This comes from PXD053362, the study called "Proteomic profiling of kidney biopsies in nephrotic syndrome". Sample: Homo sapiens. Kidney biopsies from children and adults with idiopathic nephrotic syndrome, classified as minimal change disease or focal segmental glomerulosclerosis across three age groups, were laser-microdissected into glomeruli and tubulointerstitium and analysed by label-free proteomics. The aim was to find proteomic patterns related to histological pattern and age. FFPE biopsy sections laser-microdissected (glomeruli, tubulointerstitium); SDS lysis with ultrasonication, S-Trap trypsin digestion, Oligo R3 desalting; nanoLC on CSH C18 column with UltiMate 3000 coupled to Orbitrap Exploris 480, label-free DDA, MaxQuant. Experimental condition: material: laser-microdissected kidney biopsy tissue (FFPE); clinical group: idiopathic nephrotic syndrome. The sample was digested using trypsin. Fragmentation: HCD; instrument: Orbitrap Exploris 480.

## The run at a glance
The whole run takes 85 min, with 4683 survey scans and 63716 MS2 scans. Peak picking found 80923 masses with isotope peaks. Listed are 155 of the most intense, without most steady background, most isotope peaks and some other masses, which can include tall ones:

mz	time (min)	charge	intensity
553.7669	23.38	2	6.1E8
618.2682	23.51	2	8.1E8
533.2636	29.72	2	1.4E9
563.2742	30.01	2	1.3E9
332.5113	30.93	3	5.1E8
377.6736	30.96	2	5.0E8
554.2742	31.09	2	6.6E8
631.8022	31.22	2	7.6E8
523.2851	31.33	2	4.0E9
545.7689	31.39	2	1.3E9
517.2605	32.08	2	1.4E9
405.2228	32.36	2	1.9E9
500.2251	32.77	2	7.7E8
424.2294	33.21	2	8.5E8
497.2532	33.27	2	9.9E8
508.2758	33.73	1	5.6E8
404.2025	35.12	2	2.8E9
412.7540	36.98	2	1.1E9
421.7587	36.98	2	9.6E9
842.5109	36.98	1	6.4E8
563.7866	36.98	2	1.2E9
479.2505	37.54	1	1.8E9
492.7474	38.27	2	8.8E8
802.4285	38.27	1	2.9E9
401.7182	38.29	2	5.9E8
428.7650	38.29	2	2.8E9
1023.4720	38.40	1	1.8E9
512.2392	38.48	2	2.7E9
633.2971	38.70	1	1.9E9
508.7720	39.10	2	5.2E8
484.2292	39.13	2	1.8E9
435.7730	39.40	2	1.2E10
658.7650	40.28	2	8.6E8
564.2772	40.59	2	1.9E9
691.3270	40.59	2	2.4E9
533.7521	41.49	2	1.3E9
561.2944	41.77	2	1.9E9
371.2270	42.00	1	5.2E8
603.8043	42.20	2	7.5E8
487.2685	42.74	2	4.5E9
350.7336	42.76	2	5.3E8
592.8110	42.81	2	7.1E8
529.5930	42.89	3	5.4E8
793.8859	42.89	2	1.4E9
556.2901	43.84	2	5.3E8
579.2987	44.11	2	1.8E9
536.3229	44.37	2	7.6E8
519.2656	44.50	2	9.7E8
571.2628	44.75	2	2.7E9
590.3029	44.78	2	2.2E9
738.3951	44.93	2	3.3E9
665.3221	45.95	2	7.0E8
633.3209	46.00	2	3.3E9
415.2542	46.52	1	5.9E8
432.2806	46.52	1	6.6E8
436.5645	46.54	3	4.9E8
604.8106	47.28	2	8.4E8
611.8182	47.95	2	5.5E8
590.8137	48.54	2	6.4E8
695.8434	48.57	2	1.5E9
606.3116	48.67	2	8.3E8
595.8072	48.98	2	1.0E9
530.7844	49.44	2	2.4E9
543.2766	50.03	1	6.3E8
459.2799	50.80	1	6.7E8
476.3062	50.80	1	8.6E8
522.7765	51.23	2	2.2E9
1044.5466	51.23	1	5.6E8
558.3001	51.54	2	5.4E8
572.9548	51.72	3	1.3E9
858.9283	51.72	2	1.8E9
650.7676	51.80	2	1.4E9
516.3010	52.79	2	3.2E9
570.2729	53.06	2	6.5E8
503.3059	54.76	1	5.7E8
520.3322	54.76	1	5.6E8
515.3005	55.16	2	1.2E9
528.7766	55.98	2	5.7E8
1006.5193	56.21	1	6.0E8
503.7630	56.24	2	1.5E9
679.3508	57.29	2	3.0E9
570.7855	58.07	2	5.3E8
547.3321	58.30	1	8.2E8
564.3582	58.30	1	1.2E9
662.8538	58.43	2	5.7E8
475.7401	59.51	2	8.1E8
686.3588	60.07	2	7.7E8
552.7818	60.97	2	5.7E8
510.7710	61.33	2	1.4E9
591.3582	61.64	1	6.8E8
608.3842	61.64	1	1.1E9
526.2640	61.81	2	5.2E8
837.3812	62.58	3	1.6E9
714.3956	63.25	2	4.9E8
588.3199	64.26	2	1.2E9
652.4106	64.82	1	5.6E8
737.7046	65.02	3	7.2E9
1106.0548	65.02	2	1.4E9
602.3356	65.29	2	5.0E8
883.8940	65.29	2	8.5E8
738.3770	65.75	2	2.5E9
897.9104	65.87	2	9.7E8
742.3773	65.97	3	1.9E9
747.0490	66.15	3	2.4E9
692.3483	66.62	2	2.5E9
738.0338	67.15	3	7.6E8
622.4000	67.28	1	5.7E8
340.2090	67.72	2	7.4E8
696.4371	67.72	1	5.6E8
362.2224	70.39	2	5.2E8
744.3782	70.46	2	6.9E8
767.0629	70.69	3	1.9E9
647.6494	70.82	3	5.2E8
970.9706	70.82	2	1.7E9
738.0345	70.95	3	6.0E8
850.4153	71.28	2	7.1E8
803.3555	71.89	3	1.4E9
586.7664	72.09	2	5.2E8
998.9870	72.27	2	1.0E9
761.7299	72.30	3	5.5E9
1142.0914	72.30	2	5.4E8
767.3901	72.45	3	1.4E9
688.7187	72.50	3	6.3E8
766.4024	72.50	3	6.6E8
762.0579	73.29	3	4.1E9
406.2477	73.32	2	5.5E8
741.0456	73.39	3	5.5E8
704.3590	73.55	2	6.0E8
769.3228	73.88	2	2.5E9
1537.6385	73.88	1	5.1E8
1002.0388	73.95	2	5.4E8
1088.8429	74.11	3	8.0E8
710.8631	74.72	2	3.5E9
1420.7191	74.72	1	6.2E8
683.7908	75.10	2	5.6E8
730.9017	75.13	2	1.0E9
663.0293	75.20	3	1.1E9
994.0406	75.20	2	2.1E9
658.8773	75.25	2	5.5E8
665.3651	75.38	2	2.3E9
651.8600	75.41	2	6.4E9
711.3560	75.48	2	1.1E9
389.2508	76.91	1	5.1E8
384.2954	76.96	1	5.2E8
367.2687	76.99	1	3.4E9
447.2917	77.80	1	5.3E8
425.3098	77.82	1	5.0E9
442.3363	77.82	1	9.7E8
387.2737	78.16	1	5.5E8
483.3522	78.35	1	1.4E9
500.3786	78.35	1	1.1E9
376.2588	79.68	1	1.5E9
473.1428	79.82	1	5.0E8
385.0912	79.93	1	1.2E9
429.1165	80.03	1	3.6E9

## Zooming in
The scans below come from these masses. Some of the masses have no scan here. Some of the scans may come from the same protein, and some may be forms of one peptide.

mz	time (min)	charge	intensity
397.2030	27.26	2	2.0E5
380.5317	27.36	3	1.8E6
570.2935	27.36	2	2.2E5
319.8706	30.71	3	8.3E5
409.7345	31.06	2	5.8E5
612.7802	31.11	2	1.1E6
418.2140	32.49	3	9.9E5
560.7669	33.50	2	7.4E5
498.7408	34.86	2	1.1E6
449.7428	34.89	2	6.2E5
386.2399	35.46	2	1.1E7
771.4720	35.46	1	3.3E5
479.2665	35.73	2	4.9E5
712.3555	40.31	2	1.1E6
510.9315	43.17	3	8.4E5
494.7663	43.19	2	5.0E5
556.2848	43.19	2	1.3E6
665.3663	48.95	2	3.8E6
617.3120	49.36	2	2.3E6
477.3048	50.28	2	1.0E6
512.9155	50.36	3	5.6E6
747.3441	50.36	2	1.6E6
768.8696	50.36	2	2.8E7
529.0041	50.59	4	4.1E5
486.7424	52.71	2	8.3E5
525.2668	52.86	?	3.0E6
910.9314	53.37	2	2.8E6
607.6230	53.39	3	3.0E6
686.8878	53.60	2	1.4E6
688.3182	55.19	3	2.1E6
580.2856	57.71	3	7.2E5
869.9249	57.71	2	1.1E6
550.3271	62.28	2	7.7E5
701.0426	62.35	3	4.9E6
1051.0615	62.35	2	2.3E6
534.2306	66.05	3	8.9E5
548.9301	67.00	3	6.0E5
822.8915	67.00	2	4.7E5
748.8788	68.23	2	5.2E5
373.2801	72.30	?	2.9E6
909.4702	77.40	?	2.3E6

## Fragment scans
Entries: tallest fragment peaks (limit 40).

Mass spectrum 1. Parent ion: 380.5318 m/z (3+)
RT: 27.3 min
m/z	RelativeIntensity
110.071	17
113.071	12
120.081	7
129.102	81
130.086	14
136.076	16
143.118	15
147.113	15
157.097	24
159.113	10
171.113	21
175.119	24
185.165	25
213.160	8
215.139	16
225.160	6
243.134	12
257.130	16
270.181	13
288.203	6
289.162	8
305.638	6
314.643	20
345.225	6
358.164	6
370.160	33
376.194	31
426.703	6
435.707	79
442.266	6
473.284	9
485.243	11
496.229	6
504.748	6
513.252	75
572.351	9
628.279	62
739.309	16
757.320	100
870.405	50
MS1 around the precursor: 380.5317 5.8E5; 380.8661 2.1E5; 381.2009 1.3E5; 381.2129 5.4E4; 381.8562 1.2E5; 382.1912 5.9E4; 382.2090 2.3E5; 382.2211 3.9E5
Candidates, best first:
- LGVIEDHSNR | 99%
Source protein: Endoplasmin (HSP90B1, P14625) (or a close relative)
Interpreted peaks:
| m/z | ion |
|---|---|
| 757.320 | y6 |
| 129.102 | GV-CO internal |
| 435.707 | y7²⁺ |
| 513.252 | y4 |
| 628.279 | y5 |
| 870.405 | y7 |
| 370.160 | y6-H2O²⁺ |
| 376.194 | y3 |
| 185.165 | VI-CO internal |
| 175.119 | y1 |
| 157.097 | GV internal |
| 171.113 | b2 |
| 314.643 | y5²⁺ |
| 110.071 | H immonium |
| 215.139 | IE-CO internal |
| 739.309 | y6-H2O |
| 257.130 | y4²⁺ |
| 143.118 | a2 |
| 270.181 | b3 |
| 243.134 | IE internal |
| 485.243 | y8²⁺ |
| 213.160 | VI internal |
| 289.162 | y2 |
| 496.229 | y4-NH3 |
| 504.748 | y9-H2O²⁺ |
| 305.638 | y5-H2O²⁺ |
| 426.703 | y7-H2O²⁺ |

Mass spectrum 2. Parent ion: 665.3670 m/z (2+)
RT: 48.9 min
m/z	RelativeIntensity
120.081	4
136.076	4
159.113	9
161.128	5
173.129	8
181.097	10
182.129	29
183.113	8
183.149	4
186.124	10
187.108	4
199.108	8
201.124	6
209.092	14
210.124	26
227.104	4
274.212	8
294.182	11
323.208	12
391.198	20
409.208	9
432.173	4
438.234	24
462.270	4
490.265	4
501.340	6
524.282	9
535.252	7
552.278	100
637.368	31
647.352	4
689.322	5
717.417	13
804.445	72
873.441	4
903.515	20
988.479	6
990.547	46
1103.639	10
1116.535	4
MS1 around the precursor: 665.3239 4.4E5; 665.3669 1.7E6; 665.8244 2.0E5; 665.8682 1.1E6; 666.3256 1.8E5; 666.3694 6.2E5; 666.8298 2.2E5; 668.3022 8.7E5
Candidates, best first: no confident match

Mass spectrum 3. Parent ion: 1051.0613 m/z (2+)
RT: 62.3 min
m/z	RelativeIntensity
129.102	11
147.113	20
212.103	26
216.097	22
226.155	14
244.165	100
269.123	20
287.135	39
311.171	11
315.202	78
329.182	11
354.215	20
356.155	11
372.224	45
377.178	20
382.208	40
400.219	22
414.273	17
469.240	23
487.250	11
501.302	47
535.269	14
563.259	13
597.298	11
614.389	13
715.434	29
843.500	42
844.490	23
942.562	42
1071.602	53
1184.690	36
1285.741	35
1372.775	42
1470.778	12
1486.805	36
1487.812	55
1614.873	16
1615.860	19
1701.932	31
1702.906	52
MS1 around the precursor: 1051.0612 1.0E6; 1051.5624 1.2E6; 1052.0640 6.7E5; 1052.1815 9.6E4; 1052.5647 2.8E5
Candidates, best first:
- GTAGLSQNSTLEVQTLSVAPK | 99%
Source protein: Gasdermin-A (GSDMA, Q96QA5)
Interpreted peaks:
| m/z | ion |
|---|---|
| 244.165 | y2 |
| 315.202 | y3 |
| 1487.812 | y14 M+1 |
| 1071.602 | y10 |
| 501.302 | y5 |
| 372.224 | a5 |
| 1372.775 | y13 |
| 843.500 | y8 |
| 942.562 | y9 |
| 382.208 | b5-H2O |
| 287.135 | b4 |
| 1184.690 | y11 |
| 1486.805 | y14 |
| 1285.741 | y12 |
| 715.434 | y7 |
| 212.103 | b3-H2O |
| 469.240 | b6-H2O |
| 400.219 | b5 |
| 216.097 | SQ internal |
| 147.113 | y1 |
| 269.123 | b4-H2O |
| 414.273 | y4 |
| 1614.873 | y15 |
| 226.155 | y2-H2O |
| 614.389 | y6 |
| 487.250 | b6 |
| 129.102 | y1-H2O |
| 597.298 | b7-H2O |
| 329.182 | LSQ internal |
| 311.171 | LSQ-H2O internal |

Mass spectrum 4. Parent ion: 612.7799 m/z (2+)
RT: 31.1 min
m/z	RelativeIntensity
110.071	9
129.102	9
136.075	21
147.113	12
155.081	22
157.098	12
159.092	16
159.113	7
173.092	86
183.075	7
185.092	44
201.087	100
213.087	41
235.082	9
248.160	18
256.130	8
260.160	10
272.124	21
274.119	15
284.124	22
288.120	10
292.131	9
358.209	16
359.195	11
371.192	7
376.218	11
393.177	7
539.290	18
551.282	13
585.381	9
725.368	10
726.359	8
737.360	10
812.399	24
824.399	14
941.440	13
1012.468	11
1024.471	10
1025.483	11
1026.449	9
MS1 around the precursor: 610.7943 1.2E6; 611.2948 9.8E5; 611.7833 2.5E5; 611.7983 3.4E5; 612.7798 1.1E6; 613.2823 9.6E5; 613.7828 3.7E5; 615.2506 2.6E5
Candidates, best first:
- T(-18.01)EAESWYQTK | 50%
- TE(-18.01)AESWYQTK | 40%
Source protein: Keratin, type II cytoskeletal 5 (KRT5, P13647) (or a close relative), a common contaminant
Interpreted peaks (first sequence):
| m/z | ion |
|---|---|
| 201.087 | EA internal |
| 173.092 | EA-CO internal |
| 185.092 | a2 |
| 213.087 | b2 |
| 812.399 | y6 |
| 284.124 | b3 |
| 136.075 | Y immonium |
| 539.290 | y4 |
| 248.160 | y2 |
| 358.209 | y3-H2O |
| 159.092 | W immonium |
| 274.119 | SW internal |
| 941.440 | y7 |
| 147.113 | y1 |
| 1012.468 | y8 |
| 359.195 | y3-NH3 |
| 376.218 | y3 |
| 288.120 | AES internal |
| 725.368 | y5 |
| 292.131 | YQ internal |
| 129.102 | y1-H2O |
| 256.130 | a3 |
| 393.177 | YQT internal |
| 183.075 | EA-H2O internal |

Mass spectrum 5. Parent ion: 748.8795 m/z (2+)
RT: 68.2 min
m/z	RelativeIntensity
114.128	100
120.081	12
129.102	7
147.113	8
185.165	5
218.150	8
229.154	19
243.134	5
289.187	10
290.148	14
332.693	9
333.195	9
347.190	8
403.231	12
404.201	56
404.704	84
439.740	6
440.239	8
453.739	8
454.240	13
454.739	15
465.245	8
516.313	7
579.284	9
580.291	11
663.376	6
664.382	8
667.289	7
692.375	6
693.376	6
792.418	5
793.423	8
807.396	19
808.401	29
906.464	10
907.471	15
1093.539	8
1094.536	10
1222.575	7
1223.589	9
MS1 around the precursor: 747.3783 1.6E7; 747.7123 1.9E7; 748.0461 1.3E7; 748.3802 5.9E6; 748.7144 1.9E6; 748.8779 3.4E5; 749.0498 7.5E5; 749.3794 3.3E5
Candidates, best first:
- GQHLSDAFAQVNPL | 45%
- AGTRTFLEAM(+15.99)QAGK | 15%
Source protein: Glutathione S-transferase theta-1 (GSTT1, P30711), if the peptide is right
Interpreted peaks (first sequence):
| m/z | ion |
|---|---|
| 229.154 | y2 |
| 120.081 | F immonium |

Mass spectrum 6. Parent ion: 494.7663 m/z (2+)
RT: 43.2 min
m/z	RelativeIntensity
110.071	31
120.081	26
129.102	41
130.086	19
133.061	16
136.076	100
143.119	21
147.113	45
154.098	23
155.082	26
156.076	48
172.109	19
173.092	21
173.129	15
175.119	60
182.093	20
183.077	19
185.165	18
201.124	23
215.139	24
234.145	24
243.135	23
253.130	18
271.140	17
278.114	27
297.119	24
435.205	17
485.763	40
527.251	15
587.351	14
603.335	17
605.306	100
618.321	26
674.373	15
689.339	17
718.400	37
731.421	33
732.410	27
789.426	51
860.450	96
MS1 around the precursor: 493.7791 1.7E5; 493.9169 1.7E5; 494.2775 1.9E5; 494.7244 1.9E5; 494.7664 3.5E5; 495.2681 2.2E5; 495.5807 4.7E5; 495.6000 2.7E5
Candidates, best first:
- QAALGLMER | 99%
Source protein: Secernin-2 (SCRN2, Q96FV2)
Interpreted peaks:
| m/z | ion |
|---|---|
| 605.306 | y5 |
| 860.450 | y8 |
| 175.119 | y1 |
| 789.426 | y7 |
| 485.763 | parent-H2O²⁺ |
| 718.400 | y6 |
| 182.093 | b2-H2O |
| 183.077 | b2-NH3 |
| 172.109 | a2 |
| 253.130 | b3-H2O |
| 271.140 | b3 |
| 435.205 | y3 |

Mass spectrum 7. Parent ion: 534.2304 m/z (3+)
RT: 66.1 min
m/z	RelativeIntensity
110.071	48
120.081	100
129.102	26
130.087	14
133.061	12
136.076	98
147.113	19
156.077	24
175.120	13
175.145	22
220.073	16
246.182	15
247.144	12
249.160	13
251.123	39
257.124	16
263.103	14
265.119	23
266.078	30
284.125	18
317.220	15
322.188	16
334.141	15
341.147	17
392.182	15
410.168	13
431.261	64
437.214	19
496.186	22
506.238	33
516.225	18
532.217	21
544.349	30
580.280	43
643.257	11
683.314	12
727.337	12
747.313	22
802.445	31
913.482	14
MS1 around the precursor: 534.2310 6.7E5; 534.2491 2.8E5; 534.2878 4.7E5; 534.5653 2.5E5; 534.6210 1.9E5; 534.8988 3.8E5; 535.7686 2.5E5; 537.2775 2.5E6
Candidates, best first:
- MFFDAELSQM(+15.99)QTH | 75%
Source protein: Keratin, type II cytoskeletal 5 (KRT5, P13647) (or a close relative), a common contaminant, if the peptide is right
Interpreted peaks:
| m/z | ion |
|---|---|
| 120.081 | F immonium |
| 110.071 | H immonium |
| 251.123 | a2 |
| 156.077 | y1 |
| 747.313 | y6 |
| 532.217 | y4 |
| 257.124 | y2 |
| 334.141 | FDA internal |
| 410.168 | FFD internal |
| 683.314 | y6-CH4SO |
| 643.257 | y5-NH3 |

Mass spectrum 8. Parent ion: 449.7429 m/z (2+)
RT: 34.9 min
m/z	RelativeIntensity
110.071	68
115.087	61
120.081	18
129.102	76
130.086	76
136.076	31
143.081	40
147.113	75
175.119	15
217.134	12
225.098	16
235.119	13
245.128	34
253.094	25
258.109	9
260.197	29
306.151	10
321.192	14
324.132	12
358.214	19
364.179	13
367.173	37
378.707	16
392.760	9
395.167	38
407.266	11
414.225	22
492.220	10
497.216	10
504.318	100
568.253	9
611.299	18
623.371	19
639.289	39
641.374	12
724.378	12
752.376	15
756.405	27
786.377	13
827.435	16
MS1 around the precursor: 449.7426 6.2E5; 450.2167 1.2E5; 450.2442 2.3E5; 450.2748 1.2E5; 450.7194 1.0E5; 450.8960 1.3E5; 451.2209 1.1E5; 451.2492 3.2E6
Candidates, best first:
- AADHPFLK | 99%
Source protein: Gasdermin-A (GSDMA, Q96QA5)
Interpreted peaks:
| m/z | ion |
|---|---|
| 504.318 | y4 |
| 130.086 | y1-NH3 |
| 129.102 | y1-H2O |
| 147.113 | y1 |
| 110.071 | H immonium |
| 115.087 | a2 |
| 143.081 | b2 |
| 639.289 | b6 |
| 395.167 | b4 |
| 367.173 | a4 |
| 245.128 | PF internal |
| 260.197 | y2 |
| 756.405 | y6 |
| 253.094 | DH internal |
| 414.225 | y7²⁺ |
| 358.214 | PFL internal |
| 120.081 | F immonium |
| 225.098 | DH-CO internal |
| 378.707 | y6²⁺ |
| 827.435 | y7 |
| 752.376 | b7 |
| 321.192 | y5²⁺ |
| 235.119 | HP internal |
| 324.132 | ADH internal |
| 641.374 | y5 |
| 724.378 | a7 |
| 217.134 | PF-CO internal |
| 407.266 | y3 |
| 497.216 | DHPF internal |
| 492.220 | b5 |
| 258.109 | b3 |

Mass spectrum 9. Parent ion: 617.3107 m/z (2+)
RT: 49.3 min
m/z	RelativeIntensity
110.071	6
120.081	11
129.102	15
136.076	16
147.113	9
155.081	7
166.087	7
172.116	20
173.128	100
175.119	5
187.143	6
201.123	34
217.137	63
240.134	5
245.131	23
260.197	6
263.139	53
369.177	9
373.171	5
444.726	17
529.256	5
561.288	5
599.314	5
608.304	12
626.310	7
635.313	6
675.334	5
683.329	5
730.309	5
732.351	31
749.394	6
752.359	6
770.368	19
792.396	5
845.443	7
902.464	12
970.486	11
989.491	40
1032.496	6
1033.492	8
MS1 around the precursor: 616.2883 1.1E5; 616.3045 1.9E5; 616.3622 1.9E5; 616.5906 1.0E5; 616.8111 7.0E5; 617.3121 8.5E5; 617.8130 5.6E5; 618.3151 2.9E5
Candidates, best first:
- MLSGIGNADDLK | 99%
Source protein: Choline dehydrogenase, mitochondrial (CHDH, Q8NE62)
Interpreted peaks:
| m/z | ion |
|---|---|
| 217.137 | a2 |
| 989.491 | y10 |
| 732.351 | y7 |
| 245.131 | b2 |
| 129.102 | y1-H2O |
| 608.304 | parent-H2O²⁺ |
| 902.464 | y9 |
| 147.113 | y1 |
| 845.443 | y8 |
| 260.197 | y2 |
| 561.288 | y5 |
| 675.334 | y6 |

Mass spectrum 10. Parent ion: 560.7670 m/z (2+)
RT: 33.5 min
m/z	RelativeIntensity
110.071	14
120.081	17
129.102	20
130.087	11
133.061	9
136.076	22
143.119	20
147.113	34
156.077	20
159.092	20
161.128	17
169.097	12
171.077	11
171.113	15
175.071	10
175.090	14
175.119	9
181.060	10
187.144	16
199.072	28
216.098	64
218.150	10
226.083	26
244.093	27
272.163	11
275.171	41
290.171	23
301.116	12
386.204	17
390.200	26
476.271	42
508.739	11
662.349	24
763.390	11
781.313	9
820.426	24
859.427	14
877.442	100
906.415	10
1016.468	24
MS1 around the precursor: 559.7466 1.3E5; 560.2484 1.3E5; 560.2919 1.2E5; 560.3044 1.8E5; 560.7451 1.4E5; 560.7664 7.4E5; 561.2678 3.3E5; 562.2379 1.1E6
Candidates, best first:
- NEGGTWSVE(+14.02)K | 90%
Source protein: Methanethiol oxidase (SELENBP1, Q13228)
Interpreted peaks:
| m/z | ion |
|---|---|
| 877.442 | y8 |
| 216.098 | a2 |
| 476.271 | y4 |
| 147.113 | y1 |
| 244.093 | b2 |
| 226.083 | b2-H2O |
| 820.426 | y7 |
| 662.349 | y5 |
| 290.171 | y2 |
| 159.092 | W immonium |
| 129.102 | y1-H2O |
| 859.427 | y8-H2O |
| 301.116 | b3 |
| 763.390 | y6 |
| 272.163 | y2-H2O |
| 130.087 | y1-NH3 |

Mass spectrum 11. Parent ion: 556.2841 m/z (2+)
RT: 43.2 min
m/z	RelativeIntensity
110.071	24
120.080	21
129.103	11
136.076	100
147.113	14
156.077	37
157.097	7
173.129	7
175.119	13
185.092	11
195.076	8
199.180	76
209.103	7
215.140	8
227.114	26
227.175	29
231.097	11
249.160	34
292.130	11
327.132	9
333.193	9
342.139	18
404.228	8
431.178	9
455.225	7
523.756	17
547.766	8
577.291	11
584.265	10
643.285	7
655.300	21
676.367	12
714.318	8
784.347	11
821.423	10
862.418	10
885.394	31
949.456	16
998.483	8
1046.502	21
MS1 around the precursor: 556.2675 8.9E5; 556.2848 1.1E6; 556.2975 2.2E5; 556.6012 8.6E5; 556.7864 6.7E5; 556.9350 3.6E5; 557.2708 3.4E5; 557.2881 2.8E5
Candidates, best first:
- ILTEAEIDAH | 99%
Source protein: Proteasome subunit alpha type-6 (PSMA6, P60900)
Interpreted peaks:
| m/z | ion |
|---|---|
| 199.180 | a2 |
| 156.077 | y1 |
| 885.394 | y8 |
| 227.175 | b2 |
| 227.114 | y2 |
| 110.071 | H immonium |
| 655.300 | y6 |
| 342.139 | y3 |
| 784.347 | y7 |
| 231.097 | TE internal |
| 584.265 | y5 |
| 431.178 | TEAE internal |
| 998.483 | y9 |
| 215.140 | LT internal |
| 547.766 | parent-NH3²⁺ |
| 455.225 | y4 |
| 209.103 | y2-H2O |

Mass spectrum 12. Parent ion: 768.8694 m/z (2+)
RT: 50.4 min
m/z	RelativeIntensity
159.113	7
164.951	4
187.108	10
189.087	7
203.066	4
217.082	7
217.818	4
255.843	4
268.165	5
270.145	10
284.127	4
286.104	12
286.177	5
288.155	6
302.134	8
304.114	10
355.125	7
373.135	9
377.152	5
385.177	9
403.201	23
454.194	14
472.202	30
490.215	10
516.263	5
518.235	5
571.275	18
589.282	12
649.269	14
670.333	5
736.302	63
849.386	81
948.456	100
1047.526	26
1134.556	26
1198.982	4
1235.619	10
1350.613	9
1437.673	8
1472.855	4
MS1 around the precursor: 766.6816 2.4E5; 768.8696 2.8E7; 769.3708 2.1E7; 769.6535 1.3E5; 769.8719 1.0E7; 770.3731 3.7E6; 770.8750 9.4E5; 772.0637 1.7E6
Candidates, best first:
- VSDTSVVLSMDNNR | 99%
Source protein: Keratin, type II cytoskeletal 5 (KRT5, P13647) (or a close relative), a common contaminant
Interpreted peaks:
| m/z | ion |
|---|---|
| 948.456 | y8 |
| 849.386 | y7 |
| 736.302 | y6 |
| 472.202 | b5-H2O |
| 1134.556 | b11 |
| 1047.526 | y9 |
| 403.201 | y3 |
| 571.275 | b6-H2O |
| 649.269 | y5 |
| 286.104 | SDT-H2O internal |
| 589.282 | b6 |
| 187.108 | b2 |
| 490.215 | b5 |
| 270.145 | TSV-H2O internal |
| 1235.619 | y11 |
| 304.114 | SDT internal |
| 1350.613 | y12 |
| 385.177 | b4-H2O |
| 1437.673 | y13 |
| 302.134 | b3 |
| 189.087 | TS internal |
| 217.082 | DT internal |
| 159.113 | a2 |
| 288.155 | TSV internal |
| 670.333 | b7-H2O |
| 268.165 | SVV-H2O internal |
| 286.177 | SVV internal |
| 518.235 | y4 |
| 284.127 | b3-H2O |
| 203.066 | SD internal |

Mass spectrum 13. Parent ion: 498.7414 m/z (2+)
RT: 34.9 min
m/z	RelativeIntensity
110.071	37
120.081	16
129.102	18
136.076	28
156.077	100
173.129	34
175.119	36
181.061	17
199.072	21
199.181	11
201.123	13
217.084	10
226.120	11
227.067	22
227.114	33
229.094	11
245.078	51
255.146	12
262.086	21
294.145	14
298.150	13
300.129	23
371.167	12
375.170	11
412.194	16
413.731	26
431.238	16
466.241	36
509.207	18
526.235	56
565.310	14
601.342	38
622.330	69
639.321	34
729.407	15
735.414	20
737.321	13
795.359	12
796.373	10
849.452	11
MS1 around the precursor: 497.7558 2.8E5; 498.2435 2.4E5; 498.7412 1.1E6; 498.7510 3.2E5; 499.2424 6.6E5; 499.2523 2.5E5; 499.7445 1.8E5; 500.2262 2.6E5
Candidates, best first:
- EDLLNNAAH | 99%
Source protein: 4-aminobutyrate aminotransferase, mitochondrial (ABAT, P80404)
Interpreted peaks:
| m/z | ion |
|---|---|
| 156.077 | y1 |
| 526.235 | y5 |
| 245.078 | b2 |
| 110.071 | H immonium |
| 639.321 | y6 |
| 227.114 | y2 |
| 300.129 | NNA internal |
| 227.067 | b2-H2O |
| 509.207 | y5-NH3 |
| 412.194 | y4 |
| 298.150 | y3 |
| 371.167 | NNAA internal |
| 217.084 | a2 |

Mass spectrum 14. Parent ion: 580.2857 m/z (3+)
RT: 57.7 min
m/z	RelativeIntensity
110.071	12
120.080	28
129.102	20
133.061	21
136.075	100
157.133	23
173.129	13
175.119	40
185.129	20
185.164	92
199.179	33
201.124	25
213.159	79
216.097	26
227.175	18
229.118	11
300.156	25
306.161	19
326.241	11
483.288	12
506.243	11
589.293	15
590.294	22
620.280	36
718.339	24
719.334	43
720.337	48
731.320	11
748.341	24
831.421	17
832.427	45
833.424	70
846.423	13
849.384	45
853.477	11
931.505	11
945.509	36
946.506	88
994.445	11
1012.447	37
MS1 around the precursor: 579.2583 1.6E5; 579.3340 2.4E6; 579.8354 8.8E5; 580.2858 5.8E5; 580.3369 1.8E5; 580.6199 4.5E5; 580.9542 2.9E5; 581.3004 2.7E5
Candidates, best first:
- IADISQVYTQNAEMR | 99%
Source protein: Proteasome subunit alpha type-6 (PSMA6, P60900)
Interpreted peaks:
| m/z | ion |
|---|---|
| 136.075 | Y immonium |
| 720.337 | y12²⁺ |
| 849.384 | y7 |
| 175.119 | y1 |
| 1012.447 | y8 |
| 620.280 | y5 |
| 300.156 | b3 |
| 748.341 | y6 |
| 157.133 | a2 |
| 185.129 | b2 |
| 306.161 | y2 |
| 506.243 | y4 |
| 731.320 | y6-NH3 |
| 994.445 | y8-H2O |

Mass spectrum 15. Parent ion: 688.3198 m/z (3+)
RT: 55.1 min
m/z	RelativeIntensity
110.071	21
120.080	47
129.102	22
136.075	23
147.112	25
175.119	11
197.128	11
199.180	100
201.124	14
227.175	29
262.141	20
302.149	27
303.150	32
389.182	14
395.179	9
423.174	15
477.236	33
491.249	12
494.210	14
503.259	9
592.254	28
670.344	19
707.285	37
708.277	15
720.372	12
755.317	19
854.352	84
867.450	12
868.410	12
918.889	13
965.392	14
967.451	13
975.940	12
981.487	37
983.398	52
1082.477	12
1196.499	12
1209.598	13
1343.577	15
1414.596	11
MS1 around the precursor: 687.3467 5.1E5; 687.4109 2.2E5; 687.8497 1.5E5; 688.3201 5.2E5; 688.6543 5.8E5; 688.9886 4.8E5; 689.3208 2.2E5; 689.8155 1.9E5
Candidates, best first:
- ILNNGHAFNVEFDDSQDK | 99%
Source protein: Carbonic anhydrase 2 (CA2, P00918)
Interpreted peaks:
| m/z | ion |
|---|---|
| 199.180 | a2 |
| 854.352 | y7 |
| 983.398 | y8 |
| 120.080 | F immonium |
| 707.285 | y6 |
| 981.487 | b9 |
| 477.236 | y4 |
| 227.175 | b2 |
| 592.254 | y5 |
| 147.112 | y1 |
| 129.102 | y1-H2O |
| 110.071 | H immonium |
| 262.141 | y2 |
| 1343.577 | y11 |
| 423.174 | NNGH internal |
| 965.392 | y8-H2O |
| 918.889 | y16²⁺ |
| 1209.598 | b11 |
| 720.372 | b7 |
| 1082.477 | y9 |
| 491.249 | b9²⁺ |
| 1196.499 | y10 |
| 867.450 | b8 |
| 1414.596 | y12 |

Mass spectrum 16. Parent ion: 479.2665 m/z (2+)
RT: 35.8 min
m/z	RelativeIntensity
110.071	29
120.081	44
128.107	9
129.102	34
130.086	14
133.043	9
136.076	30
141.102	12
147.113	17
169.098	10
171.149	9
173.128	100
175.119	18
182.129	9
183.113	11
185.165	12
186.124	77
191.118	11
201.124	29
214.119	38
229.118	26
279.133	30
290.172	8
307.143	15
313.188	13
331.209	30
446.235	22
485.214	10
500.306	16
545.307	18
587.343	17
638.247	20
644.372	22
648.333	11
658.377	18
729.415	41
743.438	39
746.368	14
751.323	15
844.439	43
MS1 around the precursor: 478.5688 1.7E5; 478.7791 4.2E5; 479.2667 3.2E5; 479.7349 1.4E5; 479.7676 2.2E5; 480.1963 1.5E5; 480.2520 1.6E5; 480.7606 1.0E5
Candidates, best first:
- IDAASPLE(+14.02)K | 90%
Source protein: All-trans-retinol dehydrogenase [NAD(+)] ADH1B (ADH1B, P00325) (or a close relative)
Interpreted peaks:
| m/z | ion |
|---|---|
| 844.439 | y8 |
| 729.415 | y7 |
| 129.102 | y1-H2O |
| 201.124 | a2 |
| 229.118 | b2 |
| 658.377 | y6 |
| 587.343 | y5 |
| 147.113 | y1 |
| 500.306 | y4 |
| 130.086 | y1-NH3 |
| 290.172 | y2 |

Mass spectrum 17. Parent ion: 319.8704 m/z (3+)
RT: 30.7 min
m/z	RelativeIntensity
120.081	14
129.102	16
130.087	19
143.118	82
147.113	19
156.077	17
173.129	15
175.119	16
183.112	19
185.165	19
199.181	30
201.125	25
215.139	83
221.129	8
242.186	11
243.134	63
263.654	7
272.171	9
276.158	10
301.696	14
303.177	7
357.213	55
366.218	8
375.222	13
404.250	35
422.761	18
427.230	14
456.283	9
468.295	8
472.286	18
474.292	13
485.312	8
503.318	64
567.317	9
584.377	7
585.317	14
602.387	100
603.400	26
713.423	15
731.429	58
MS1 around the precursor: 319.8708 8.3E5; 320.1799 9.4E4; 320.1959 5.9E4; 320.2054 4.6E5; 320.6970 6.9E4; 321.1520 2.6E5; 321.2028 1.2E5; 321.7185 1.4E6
Candidates, best first: no peptide assigned

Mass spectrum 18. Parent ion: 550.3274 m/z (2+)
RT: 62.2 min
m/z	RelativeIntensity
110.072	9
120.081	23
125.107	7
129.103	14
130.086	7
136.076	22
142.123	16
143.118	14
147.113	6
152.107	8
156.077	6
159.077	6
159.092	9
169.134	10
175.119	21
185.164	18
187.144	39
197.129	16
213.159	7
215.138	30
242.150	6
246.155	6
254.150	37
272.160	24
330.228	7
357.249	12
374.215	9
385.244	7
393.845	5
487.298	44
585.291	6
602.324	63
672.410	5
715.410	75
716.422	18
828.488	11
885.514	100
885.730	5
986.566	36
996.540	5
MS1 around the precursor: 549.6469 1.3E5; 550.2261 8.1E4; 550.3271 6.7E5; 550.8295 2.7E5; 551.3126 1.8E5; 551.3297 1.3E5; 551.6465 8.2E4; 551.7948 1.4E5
Candidates, best first:
- LTGLLDLQAR | 99%
Source protein: 4-aminobutyrate aminotransferase, mitochondrial (ABAT, P80404)
Interpreted peaks:
| m/z | ion |
|---|---|
| 885.514 | y8 |
| 715.410 | y6 |
| 602.324 | y5 |
| 487.298 | y4 |
| 187.144 | a2 |
| 254.150 | b3-H2O |
| 986.566 | y9 |
| 215.138 | b2 |
| 272.160 | b3 |
| 175.119 | y1 |
| 197.129 | b2-H2O |
| 357.249 | a4 |
| 828.488 | y7 |
| 374.215 | y3 |
| 385.244 | b4 |
| 246.155 | y2 |
| 242.150 | LQ internal |
| 159.077 | TG internal |

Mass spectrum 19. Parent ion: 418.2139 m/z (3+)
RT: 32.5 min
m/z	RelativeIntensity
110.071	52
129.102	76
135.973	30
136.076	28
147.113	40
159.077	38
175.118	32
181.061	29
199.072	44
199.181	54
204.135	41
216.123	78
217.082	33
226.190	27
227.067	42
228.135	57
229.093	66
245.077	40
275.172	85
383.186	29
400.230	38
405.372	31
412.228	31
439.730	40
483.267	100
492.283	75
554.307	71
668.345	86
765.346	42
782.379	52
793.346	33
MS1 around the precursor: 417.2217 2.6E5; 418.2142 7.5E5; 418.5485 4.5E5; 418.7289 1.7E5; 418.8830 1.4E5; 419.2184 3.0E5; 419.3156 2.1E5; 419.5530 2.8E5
Compared with scan 13, the neutral mass is about 256.15 Da heavier. Recurring here: that scan's b2. Moved by the same mass: scan 13's y1 to 412.228 (y4 here), y2 to 483.267 (y5 here), y3 to 554.307 (y6 here), y4 to 668.345 (y7 here), y5 to 782.379 (y8 here).
Candidates, best first:
- EDLLNNAAHAGK | 99%
Source protein: 4-aminobutyrate aminotransferase, mitochondrial (ABAT, P80404)
Interpreted peaks:
| m/z | ion |
|---|---|
| 483.267 | y5 |
| 668.345 | y7 |
| 275.172 | y3 |
| 129.102 | y1-H2O |
| 554.307 | y6 |
| 229.093 | NN internal |
| 228.135 | LN internal |
| 110.071 | H immonium |
| 782.379 | y8 |
| 227.067 | b2-H2O |
| 204.135 | y2 |
| 245.077 | b2 |
| 147.113 | y1 |
| 439.730 | y9-NH3²⁺ |
| 217.082 | a2 |
| 412.228 | y4 |
| 383.186 | y8-NH3²⁺ |

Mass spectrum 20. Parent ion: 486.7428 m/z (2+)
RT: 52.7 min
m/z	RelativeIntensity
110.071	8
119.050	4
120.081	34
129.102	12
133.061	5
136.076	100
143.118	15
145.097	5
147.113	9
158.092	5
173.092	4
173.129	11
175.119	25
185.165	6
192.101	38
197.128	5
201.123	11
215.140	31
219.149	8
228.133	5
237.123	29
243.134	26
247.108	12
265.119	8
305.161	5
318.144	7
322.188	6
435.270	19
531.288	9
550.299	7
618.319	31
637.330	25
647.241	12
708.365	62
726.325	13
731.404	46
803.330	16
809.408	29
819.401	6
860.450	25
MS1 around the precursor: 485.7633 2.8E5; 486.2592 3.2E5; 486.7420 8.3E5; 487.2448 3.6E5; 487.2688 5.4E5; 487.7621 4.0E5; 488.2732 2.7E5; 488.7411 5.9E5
Candidates, best first:
- YTASDLFR | 99%
Source protein: Organic anion transporter 3 (SLC22A8, Q8TCC7)
Interpreted peaks:
| m/z | ion |
|---|---|
| 136.076 | Y immonium |
| 708.365 | y6 |
| 120.081 | F immonium |
| 809.408 | y7 |
| 237.123 | a2 |
| 637.330 | y5 |
| 175.119 | y1 |
| 435.270 | y3 |
| 247.108 | b2-H2O |
| 265.119 | b2 |
| 550.299 | y4 |
| 318.144 | b3-H2O |
| 322.188 | y2 |
| 158.092 | y1-NH3 |
| 305.161 | y2-NH3 |
| 145.097 | TA-CO internal |
| 173.092 | TA internal |

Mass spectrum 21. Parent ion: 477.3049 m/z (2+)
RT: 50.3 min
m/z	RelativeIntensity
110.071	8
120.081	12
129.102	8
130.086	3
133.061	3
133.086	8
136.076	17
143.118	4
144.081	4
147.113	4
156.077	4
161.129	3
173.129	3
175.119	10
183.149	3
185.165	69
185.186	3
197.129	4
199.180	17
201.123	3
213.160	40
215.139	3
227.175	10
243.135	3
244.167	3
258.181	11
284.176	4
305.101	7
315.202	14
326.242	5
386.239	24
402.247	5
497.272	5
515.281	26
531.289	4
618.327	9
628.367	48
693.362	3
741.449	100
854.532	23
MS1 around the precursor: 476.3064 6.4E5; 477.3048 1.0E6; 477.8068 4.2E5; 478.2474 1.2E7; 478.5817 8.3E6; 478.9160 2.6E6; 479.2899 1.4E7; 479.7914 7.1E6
Candidates, best first: not identified

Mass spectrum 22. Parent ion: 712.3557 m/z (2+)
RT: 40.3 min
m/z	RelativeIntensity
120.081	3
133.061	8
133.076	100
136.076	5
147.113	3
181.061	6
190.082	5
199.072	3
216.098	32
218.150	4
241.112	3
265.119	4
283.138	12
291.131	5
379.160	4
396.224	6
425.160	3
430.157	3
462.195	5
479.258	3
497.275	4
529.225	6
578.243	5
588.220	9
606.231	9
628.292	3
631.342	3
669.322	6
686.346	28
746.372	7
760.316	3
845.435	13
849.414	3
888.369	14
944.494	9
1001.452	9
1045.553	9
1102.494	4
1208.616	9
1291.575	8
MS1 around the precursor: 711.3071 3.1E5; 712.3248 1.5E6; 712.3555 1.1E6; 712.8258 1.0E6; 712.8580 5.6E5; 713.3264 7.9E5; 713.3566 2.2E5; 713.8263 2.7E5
Candidates, best first:
- SQYTVVDENAVAK | 99%
Source protein: All-trans-retinol dehydrogenase [NAD(+)] ADH1B (ADH1B, P00325) (or a close relative)
Interpreted peaks:
| m/z | ion |
|---|---|
| 216.098 | b2 |
| 845.435 | y8 |
| 944.494 | y9 |
| 1208.616 | y11 |
| 1045.553 | y10 |
| 746.372 | y7 |
| 136.076 | Y immonium |
| 462.195 | b4-H2O |
| 379.160 | b3 |
| 218.150 | y2 |
| 631.342 | y6 |
| 199.072 | b2-NH3 |
| 147.113 | y1 |
| 430.157 | DENA internal |

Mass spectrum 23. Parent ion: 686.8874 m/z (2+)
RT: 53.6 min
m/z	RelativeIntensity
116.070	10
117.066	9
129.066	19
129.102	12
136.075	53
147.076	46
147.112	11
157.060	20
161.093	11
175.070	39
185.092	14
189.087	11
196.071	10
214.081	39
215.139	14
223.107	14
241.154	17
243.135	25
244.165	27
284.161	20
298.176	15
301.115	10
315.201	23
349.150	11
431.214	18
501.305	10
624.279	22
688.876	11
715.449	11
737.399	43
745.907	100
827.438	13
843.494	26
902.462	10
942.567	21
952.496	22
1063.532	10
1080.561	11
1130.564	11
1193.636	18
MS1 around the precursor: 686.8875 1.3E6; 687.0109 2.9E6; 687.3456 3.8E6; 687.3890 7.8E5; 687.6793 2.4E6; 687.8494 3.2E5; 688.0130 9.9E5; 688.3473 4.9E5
Against scan 3, the neutral mass is about 728.35 Da lighter. The peaks in common include scan 3's y1, y2, y3, y5, y7, y8 and y9.
Candidates, best first:
- STLEVQTLSVAPK | 99%
Source protein: Gasdermin-A (GSDMA, Q96QA5)
Interpreted peaks:
| m/z | ion |
|---|---|
| 244.165 | y2 |
| 843.494 | y8 |
| 315.201 | y3 |
| 942.567 | y9 |
| 284.161 | b3-H2O |
| 431.214 | b4 |
| 298.176 | y3-NH3 |
| 129.102 | y1-H2O |
| 161.093 | a2 |
| 189.087 | b2 |
| 147.112 | y1 |
| 715.449 | y7 |
| 501.305 | y5 |

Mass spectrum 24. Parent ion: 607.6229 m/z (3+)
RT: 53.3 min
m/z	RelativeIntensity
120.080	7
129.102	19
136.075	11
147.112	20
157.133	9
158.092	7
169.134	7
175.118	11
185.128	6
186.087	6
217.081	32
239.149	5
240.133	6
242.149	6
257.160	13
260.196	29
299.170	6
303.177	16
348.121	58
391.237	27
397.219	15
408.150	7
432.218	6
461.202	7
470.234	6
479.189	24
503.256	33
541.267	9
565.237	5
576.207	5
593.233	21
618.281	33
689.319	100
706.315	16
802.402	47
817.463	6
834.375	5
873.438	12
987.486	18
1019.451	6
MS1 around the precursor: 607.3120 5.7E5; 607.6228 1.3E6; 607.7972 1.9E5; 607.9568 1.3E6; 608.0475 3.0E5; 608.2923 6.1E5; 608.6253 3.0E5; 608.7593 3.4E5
Candidates, best first:
- KQC(+47.98)ANLQNAIADAEQR | 90%
Source protein: Keratin, type II cytoskeletal 5 (KRT5, P13647) (or a close relative), a common contaminant
Interpreted peaks:
| m/z | ion |
|---|---|
| 689.319 | y6 |
| 802.402 | y7 |
| 503.256 | y4 |
| 618.281 | y5 |
| 479.189 | b4 |
| 593.233 | b5 |
| 987.486 | y9 |
| 303.177 | y2 |
| 706.315 | b6 |
| 257.160 | b2 |
| 873.438 | y8 |
| 175.118 | y1 |
| 157.133 | AI-CO internal |
| 408.150 | b3 |
| 158.092 | y1-NH3 |
| 120.080 | b2-H2O²⁺ |
| 186.087 | AN internal |
| 185.128 | AI internal |
| 240.133 | b2-NH3 |
| 470.234 | NLQN internal |
| 1019.451 | b9 |
| 432.218 | y3 |
| 242.149 | LQ internal |
| 299.170 | ANL internal |
| 239.149 | b2-H2O |
| 834.375 | b7 |
| 565.237 | a5 |
| 576.207 | b5-NH3 |

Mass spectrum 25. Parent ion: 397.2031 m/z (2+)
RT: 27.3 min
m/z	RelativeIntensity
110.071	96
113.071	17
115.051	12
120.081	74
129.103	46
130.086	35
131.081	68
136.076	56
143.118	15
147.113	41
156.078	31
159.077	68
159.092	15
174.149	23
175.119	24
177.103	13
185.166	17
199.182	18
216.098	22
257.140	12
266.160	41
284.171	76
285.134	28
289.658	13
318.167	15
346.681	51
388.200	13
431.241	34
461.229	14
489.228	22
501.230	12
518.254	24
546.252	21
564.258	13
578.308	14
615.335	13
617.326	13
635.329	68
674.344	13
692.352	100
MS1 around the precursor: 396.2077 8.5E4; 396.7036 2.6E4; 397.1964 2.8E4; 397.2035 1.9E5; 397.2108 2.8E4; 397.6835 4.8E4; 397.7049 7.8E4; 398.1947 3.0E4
Candidates, best first:
- TGGFFHK | 99%
Source protein: 4-aminobutyrate aminotransferase, mitochondrial (ABAT, P80404)
Interpreted peaks:
| m/z | ion |
|---|---|
| 692.352 | y6 |
| 110.071 | H immonium |
| 284.171 | y2 |
| 120.081 | F immonium |
| 159.077 | b2 |
| 131.081 | a2 |
| 635.329 | y5 |
| 346.681 | y6²⁺ |
| 129.103 | y1-H2O |
| 266.160 | y2-H2O |
| 147.113 | y1 |
| 130.086 | y1-NH3 |
| 431.241 | y3 |
| 285.134 | FH internal |
| 489.228 | GFFH internal |
| 216.098 | b3 |
| 318.167 | y5²⁺ |
| 578.308 | y4 |
| 388.200 | parent-H2O²⁺ |
| 289.658 | y4²⁺ |
| 257.140 | FH-CO internal |
| 115.051 | GG internal |

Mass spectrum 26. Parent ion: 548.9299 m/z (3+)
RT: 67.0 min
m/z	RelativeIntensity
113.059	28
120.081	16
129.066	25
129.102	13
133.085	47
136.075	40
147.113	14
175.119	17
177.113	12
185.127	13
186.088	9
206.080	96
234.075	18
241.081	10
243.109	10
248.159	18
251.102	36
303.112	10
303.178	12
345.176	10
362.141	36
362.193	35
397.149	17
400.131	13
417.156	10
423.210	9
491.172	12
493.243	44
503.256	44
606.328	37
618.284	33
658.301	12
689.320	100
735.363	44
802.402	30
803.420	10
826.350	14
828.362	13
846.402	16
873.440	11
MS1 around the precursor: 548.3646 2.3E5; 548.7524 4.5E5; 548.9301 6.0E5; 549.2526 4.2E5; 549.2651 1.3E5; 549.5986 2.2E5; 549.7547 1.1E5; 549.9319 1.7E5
Relative to scan 24, the neutral mass is about 176.08 Da lighter. Shared peaks include that scan's y1, y2, y4, y5, y6, y7 and y8. Shifted by that mass: scan 24's b4 to 303.112 (b3 here), b5 to 417.156 (b4 here), b7 to 658.301 (b6 here).
Candidates, best first:
- QCANLQNAIADAEQR | 99%
Source protein: Keratin, type II cytoskeletal 5 (KRT5, P13647) (or a close relative), a common contaminant
Interpreted peaks:
| m/z | ion |
|---|---|
| 689.320 | y6 |
| 503.256 | y4 |
| 618.284 | y5 |
| 802.402 | y7 |
| 175.119 | y1 |
| 826.350 | b8-NH3 |
| 400.131 | b4-NH3 |
| 303.178 | y2 |
| 658.301 | b6 |
| 873.440 | y8 |
| 303.112 | b3 |
| 417.156 | b4 |

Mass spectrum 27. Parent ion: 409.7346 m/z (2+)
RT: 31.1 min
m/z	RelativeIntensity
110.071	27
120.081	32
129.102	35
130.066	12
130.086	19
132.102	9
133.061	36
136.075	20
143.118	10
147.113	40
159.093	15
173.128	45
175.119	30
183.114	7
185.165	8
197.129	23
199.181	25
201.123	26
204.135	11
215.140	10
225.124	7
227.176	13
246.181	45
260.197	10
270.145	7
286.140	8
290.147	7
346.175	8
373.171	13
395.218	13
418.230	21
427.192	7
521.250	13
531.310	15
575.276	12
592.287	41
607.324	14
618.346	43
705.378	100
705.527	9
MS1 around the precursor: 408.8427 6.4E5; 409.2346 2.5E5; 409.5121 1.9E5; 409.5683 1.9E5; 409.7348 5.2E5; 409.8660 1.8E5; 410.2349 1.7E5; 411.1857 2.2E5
Candidates, best first:
- ISSLGDVK | 99%
Source protein: Methanethiol oxidase (SELENBP1, Q13228)
Interpreted peaks:
| m/z | ion |
|---|---|
| 705.378 | y7 |
| 173.128 | a2 |
| 246.181 | y2 |
| 618.346 | y6 |
| 147.113 | y1 |
| 129.102 | y1-H2O |
| 201.123 | b2 |
| 418.230 | y4 |
| 130.086 | y1-NH3 |
| 531.310 | y5 |
| 373.171 | SLGD internal |
| 286.140 | LGD internal |
| 183.114 | b2-H2O |
| 270.145 | b3-H2O |

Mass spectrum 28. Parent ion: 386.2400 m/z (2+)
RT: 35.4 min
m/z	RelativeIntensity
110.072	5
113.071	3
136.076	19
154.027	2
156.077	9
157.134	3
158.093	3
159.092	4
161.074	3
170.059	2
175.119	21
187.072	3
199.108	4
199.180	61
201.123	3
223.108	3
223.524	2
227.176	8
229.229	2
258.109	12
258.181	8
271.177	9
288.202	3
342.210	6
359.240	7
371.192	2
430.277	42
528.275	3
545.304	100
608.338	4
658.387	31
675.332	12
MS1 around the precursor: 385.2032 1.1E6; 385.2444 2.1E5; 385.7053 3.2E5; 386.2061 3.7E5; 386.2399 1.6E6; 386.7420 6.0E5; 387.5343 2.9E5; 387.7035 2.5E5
Candidates, best first:
- IIDAALR | 99%
Source protein: Cytochrome c oxidase subunit 5A, mitochondrial (COX5A, P20674)
Interpreted peaks:
| m/z | ion |
|---|---|
| 545.304 | y5 |
| 199.180 | a2 |
| 430.277 | y4 |
| 658.387 | y6 |
| 175.119 | y1 |
| 258.109 | DAA internal |
| 271.177 | y2-NH3 |
| 227.176 | b2 |
| 359.240 | y3 |
| 342.210 | y3-NH3 |
| 528.275 | y5-NH3 |
| 288.202 | y2 |
| 158.093 | y1-NH3 |
| 187.072 | DA internal |
| 371.192 | IDAA internal |

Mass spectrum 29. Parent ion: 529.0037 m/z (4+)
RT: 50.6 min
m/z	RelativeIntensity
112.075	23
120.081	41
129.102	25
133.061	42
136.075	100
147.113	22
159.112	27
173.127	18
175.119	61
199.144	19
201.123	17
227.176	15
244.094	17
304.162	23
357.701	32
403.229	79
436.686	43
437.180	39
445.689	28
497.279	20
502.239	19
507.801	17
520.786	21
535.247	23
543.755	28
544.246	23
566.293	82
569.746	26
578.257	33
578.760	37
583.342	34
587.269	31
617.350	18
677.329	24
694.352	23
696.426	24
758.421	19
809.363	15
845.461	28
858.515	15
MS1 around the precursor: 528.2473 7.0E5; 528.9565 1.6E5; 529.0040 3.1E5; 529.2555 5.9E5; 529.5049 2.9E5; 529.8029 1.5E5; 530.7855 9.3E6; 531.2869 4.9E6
Candidates, best first:
- QSSHHPTDITSLDQYVER | 90%
Source protein: Endoplasmin (HSP90B1, P14625)
Interpreted peaks:
| m/z | ion |
|---|---|
| 136.075 | Y immonium |
| 566.293 | y4 |
| 403.229 | y3 |
| 175.119 | y1 |
| 436.686 | b8-H2O²⁺ |
| 437.180 | b8-NH3²⁺ |
| 587.269 | b11-H2O²⁺ |
| 445.689 | b8²⁺ |
| 543.755 | b10-H2O²⁺ |
| 677.329 | y5-NH3 |
| 694.352 | y5 |
| 304.162 | y2 |
| 544.246 | b10-NH3²⁺ |
| 502.239 | b9²⁺ |
| 173.127 | SL-CO internal |
| 244.094 | DQ internal |
| 201.123 | SL internal |

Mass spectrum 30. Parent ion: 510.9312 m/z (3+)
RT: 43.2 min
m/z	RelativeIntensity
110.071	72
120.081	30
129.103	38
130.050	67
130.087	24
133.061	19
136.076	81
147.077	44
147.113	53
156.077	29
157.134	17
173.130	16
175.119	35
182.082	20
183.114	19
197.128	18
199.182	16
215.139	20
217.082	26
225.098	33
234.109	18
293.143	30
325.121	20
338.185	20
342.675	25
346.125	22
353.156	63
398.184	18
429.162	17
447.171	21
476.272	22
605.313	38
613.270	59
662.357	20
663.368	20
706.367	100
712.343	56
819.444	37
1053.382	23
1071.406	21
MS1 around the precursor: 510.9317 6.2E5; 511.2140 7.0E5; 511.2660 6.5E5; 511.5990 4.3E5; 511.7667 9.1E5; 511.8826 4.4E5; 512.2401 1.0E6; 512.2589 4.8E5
Candidates, best first:
- SQHPYVLTEDTLK | 99%
Source protein: Collagen alpha-3(VI) chain (COL6A3, P12111)
Interpreted peaks:
| m/z | ion |
|---|---|
| 706.367 | y6 |
| 136.076 | Y immonium |
| 110.071 | H immonium |
| 353.156 | b3 |
| 613.270 | b5 |
| 712.343 | b6 |
| 147.113 | y1 |
| 605.313 | y5 |
| 129.103 | y1-H2O |
| 819.444 | y7 |
| 217.082 | DT internal |
| 130.087 | y1-NH3 |
| 346.125 | TED internal |
| 476.272 | y4 |
| 447.171 | TEDT internal |
| 215.139 | LT internal |
| 398.184 | HPY internal |
| 197.128 | LT-H2O internal |

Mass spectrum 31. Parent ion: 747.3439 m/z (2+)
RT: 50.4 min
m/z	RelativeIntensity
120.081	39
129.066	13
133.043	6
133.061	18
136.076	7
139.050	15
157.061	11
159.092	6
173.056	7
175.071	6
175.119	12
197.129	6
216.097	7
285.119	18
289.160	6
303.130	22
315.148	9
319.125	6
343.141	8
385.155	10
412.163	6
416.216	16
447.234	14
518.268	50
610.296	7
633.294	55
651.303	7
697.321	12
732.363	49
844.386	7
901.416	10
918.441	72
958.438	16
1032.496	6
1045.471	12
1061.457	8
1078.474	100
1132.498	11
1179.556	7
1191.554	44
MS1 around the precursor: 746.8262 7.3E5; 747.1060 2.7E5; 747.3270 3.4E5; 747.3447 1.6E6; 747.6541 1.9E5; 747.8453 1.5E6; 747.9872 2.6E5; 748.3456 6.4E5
Candidates, best first:
- SSQLC(+57.02)WVDAGTNR | 99%
Source protein: Nidogen-1 (NID1, P14543)
Interpreted peaks:
| m/z | ion |
|---|---|
| 1078.474 | y9 |
| 918.441 | y8 |
| 633.294 | y6 |
| 518.268 | y5 |
| 732.363 | y7 |
| 1191.554 | y10 |
| 303.130 | b3 |
| 285.119 | b3-H2O |
| 416.216 | b4 |
| 447.234 | y4 |
| 129.066 | AG internal |
| 175.119 | y1 |
| 157.061 | b2-H2O |
| 901.416 | y8-NH3 |
| 216.097 | SQ internal |
| 651.303 | y11-H2O²⁺ |
| 159.092 | W immonium |
| 133.043 | C(cam) immonium |
| 175.071 | b2 |
| 289.160 | y2 |

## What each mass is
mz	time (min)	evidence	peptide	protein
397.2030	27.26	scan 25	TGGFFHK	ABAT
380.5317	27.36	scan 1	LGVIEDHSNR	HSP90B1 (or a close relative)
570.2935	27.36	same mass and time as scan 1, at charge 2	LGVIEDHSNR	HSP90B1 (or a close relative)
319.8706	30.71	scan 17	unknown	-
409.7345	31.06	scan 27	ISSLGDVK	SELENBP1
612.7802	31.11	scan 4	T(-18.01)EAESWYQTK (site uncertain)	KRT5 (or a close relative), a contaminant
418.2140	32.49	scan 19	EDLLNNAAHAGK	ABAT
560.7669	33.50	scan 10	NEGGTWSVE(+14.02)K	SELENBP1
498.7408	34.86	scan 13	EDLLNNAAH	ABAT
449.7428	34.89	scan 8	AADHPFLK	GSDMA
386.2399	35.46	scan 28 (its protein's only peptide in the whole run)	IIDAALR	COX5A (rests on one peptide)
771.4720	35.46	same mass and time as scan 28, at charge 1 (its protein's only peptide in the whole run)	IIDAALR	COX5A (rests on one peptide)
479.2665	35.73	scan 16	IDAASPLE(+14.02)K	ADH1B (or a close relative)
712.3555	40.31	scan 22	SQYTVVDENAVAK	ADH1B (or a close relative)
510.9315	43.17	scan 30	SQHPYVLTEDTLK	COL6A3
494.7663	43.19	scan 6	QAALGLMER	SCRN2
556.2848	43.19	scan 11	ILTEAEIDAH	PSMA6
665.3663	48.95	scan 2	unknown	-
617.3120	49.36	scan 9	MLSGIGNADDLK	CHDH
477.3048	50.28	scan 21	unknown	-
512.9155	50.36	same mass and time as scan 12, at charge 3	VSDTSVVLSMDNNR	KRT5 (or a close relative), a contaminant
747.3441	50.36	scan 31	SSQLC(+57.02)WVDAGTNR	NID1
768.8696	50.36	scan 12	VSDTSVVLSMDNNR	KRT5 (or a close relative), a contaminant
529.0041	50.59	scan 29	QSSHHPTDITSLDQYVER	HSP90B1
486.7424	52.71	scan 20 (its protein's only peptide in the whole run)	YTASDLFR	SLC22A8 (rests on one peptide)
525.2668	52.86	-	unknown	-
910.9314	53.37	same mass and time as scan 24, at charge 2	KQC(+47.98)ANLQNAIADAEQR	KRT5 (or a close relative), a contaminant
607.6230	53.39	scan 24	KQC(+47.98)ANLQNAIADAEQR	KRT5 (or a close relative), a contaminant
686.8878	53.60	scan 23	STLEVQTLSVAPK	GSDMA
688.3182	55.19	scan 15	ILNNGHAFNVEFDDSQDK	CA2
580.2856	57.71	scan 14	IADISQVYTQNAEMR	PSMA6
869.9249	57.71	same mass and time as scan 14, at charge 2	IADISQVYTQNAEMR	PSMA6
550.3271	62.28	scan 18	LTGLLDLQAR	ABAT
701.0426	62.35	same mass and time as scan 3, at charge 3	GTAGLSQNSTLEVQTLSVAPK	GSDMA
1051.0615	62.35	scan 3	GTAGLSQNSTLEVQTLSVAPK	GSDMA
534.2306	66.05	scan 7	MFFDAELSQM(+15.99)QTH (uncertain)	KRT5 (or a close relative), a contaminant, if the peptide is right
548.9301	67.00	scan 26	QCANLQNAIADAEQR	KRT5 (or a close relative), a contaminant
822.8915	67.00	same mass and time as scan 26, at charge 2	QCANLQNAIADAEQR	KRT5 (or a close relative), a contaminant
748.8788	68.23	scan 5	GQHLSDAFAQVNPL (only a guess)	GSTT1, if the peptide is right
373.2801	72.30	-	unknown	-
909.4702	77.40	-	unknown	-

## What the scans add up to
- Scans 1 and 29: 2 peptides of Endoplasmin (HSP90B1, P14625). These scans cover residues 494-503 and 513-530 of its 803 residues. 1 of the peptides could also come from a close relative.
- Scans 3, 8 and 23: 3 peptides of Gasdermin-A (GSDMA, Q96QA5). These scans cover residues 103-123 and 134-141 of its 445 residues.
- Scans 4, 12, 24 and 26: 4 peptides of Keratin, type II cytoskeletal 5 (KRT5, P13647), a common contaminant. These scans cover residues 318-331, 355-364 and 405-420 of its 590 residues. 1 of the peptides could also come from a close relative. Scan 7 may belong here too.
- Scans 10 and 27: 2 peptides of Methanethiol oxidase (SELENBP1, Q13228). These scans cover residues 149-156 and 280-289 of its 472 residues.
- Scans 11 and 14: 2 peptides of Proteasome subunit alpha type-6 (PSMA6, P60900). These scans cover residues 118-132 and 229-238 of its 246 residues.
- Scans 13, 18, 19 and 25: 4 peptides of 4-aminobutyrate aminotransferase, mitochondrial (ABAT, P80404). These scans cover residues 361-367, 402-413 and 416-425 of its 500 residues.
- Scans 16 and 22: 2 peptides of All-trans-retinol dehydrogenase [NAD(+)] ADH1B (ADH1B, P00325). These scans cover residues 148-169 of its 375 residues. Each could also come from a close relative.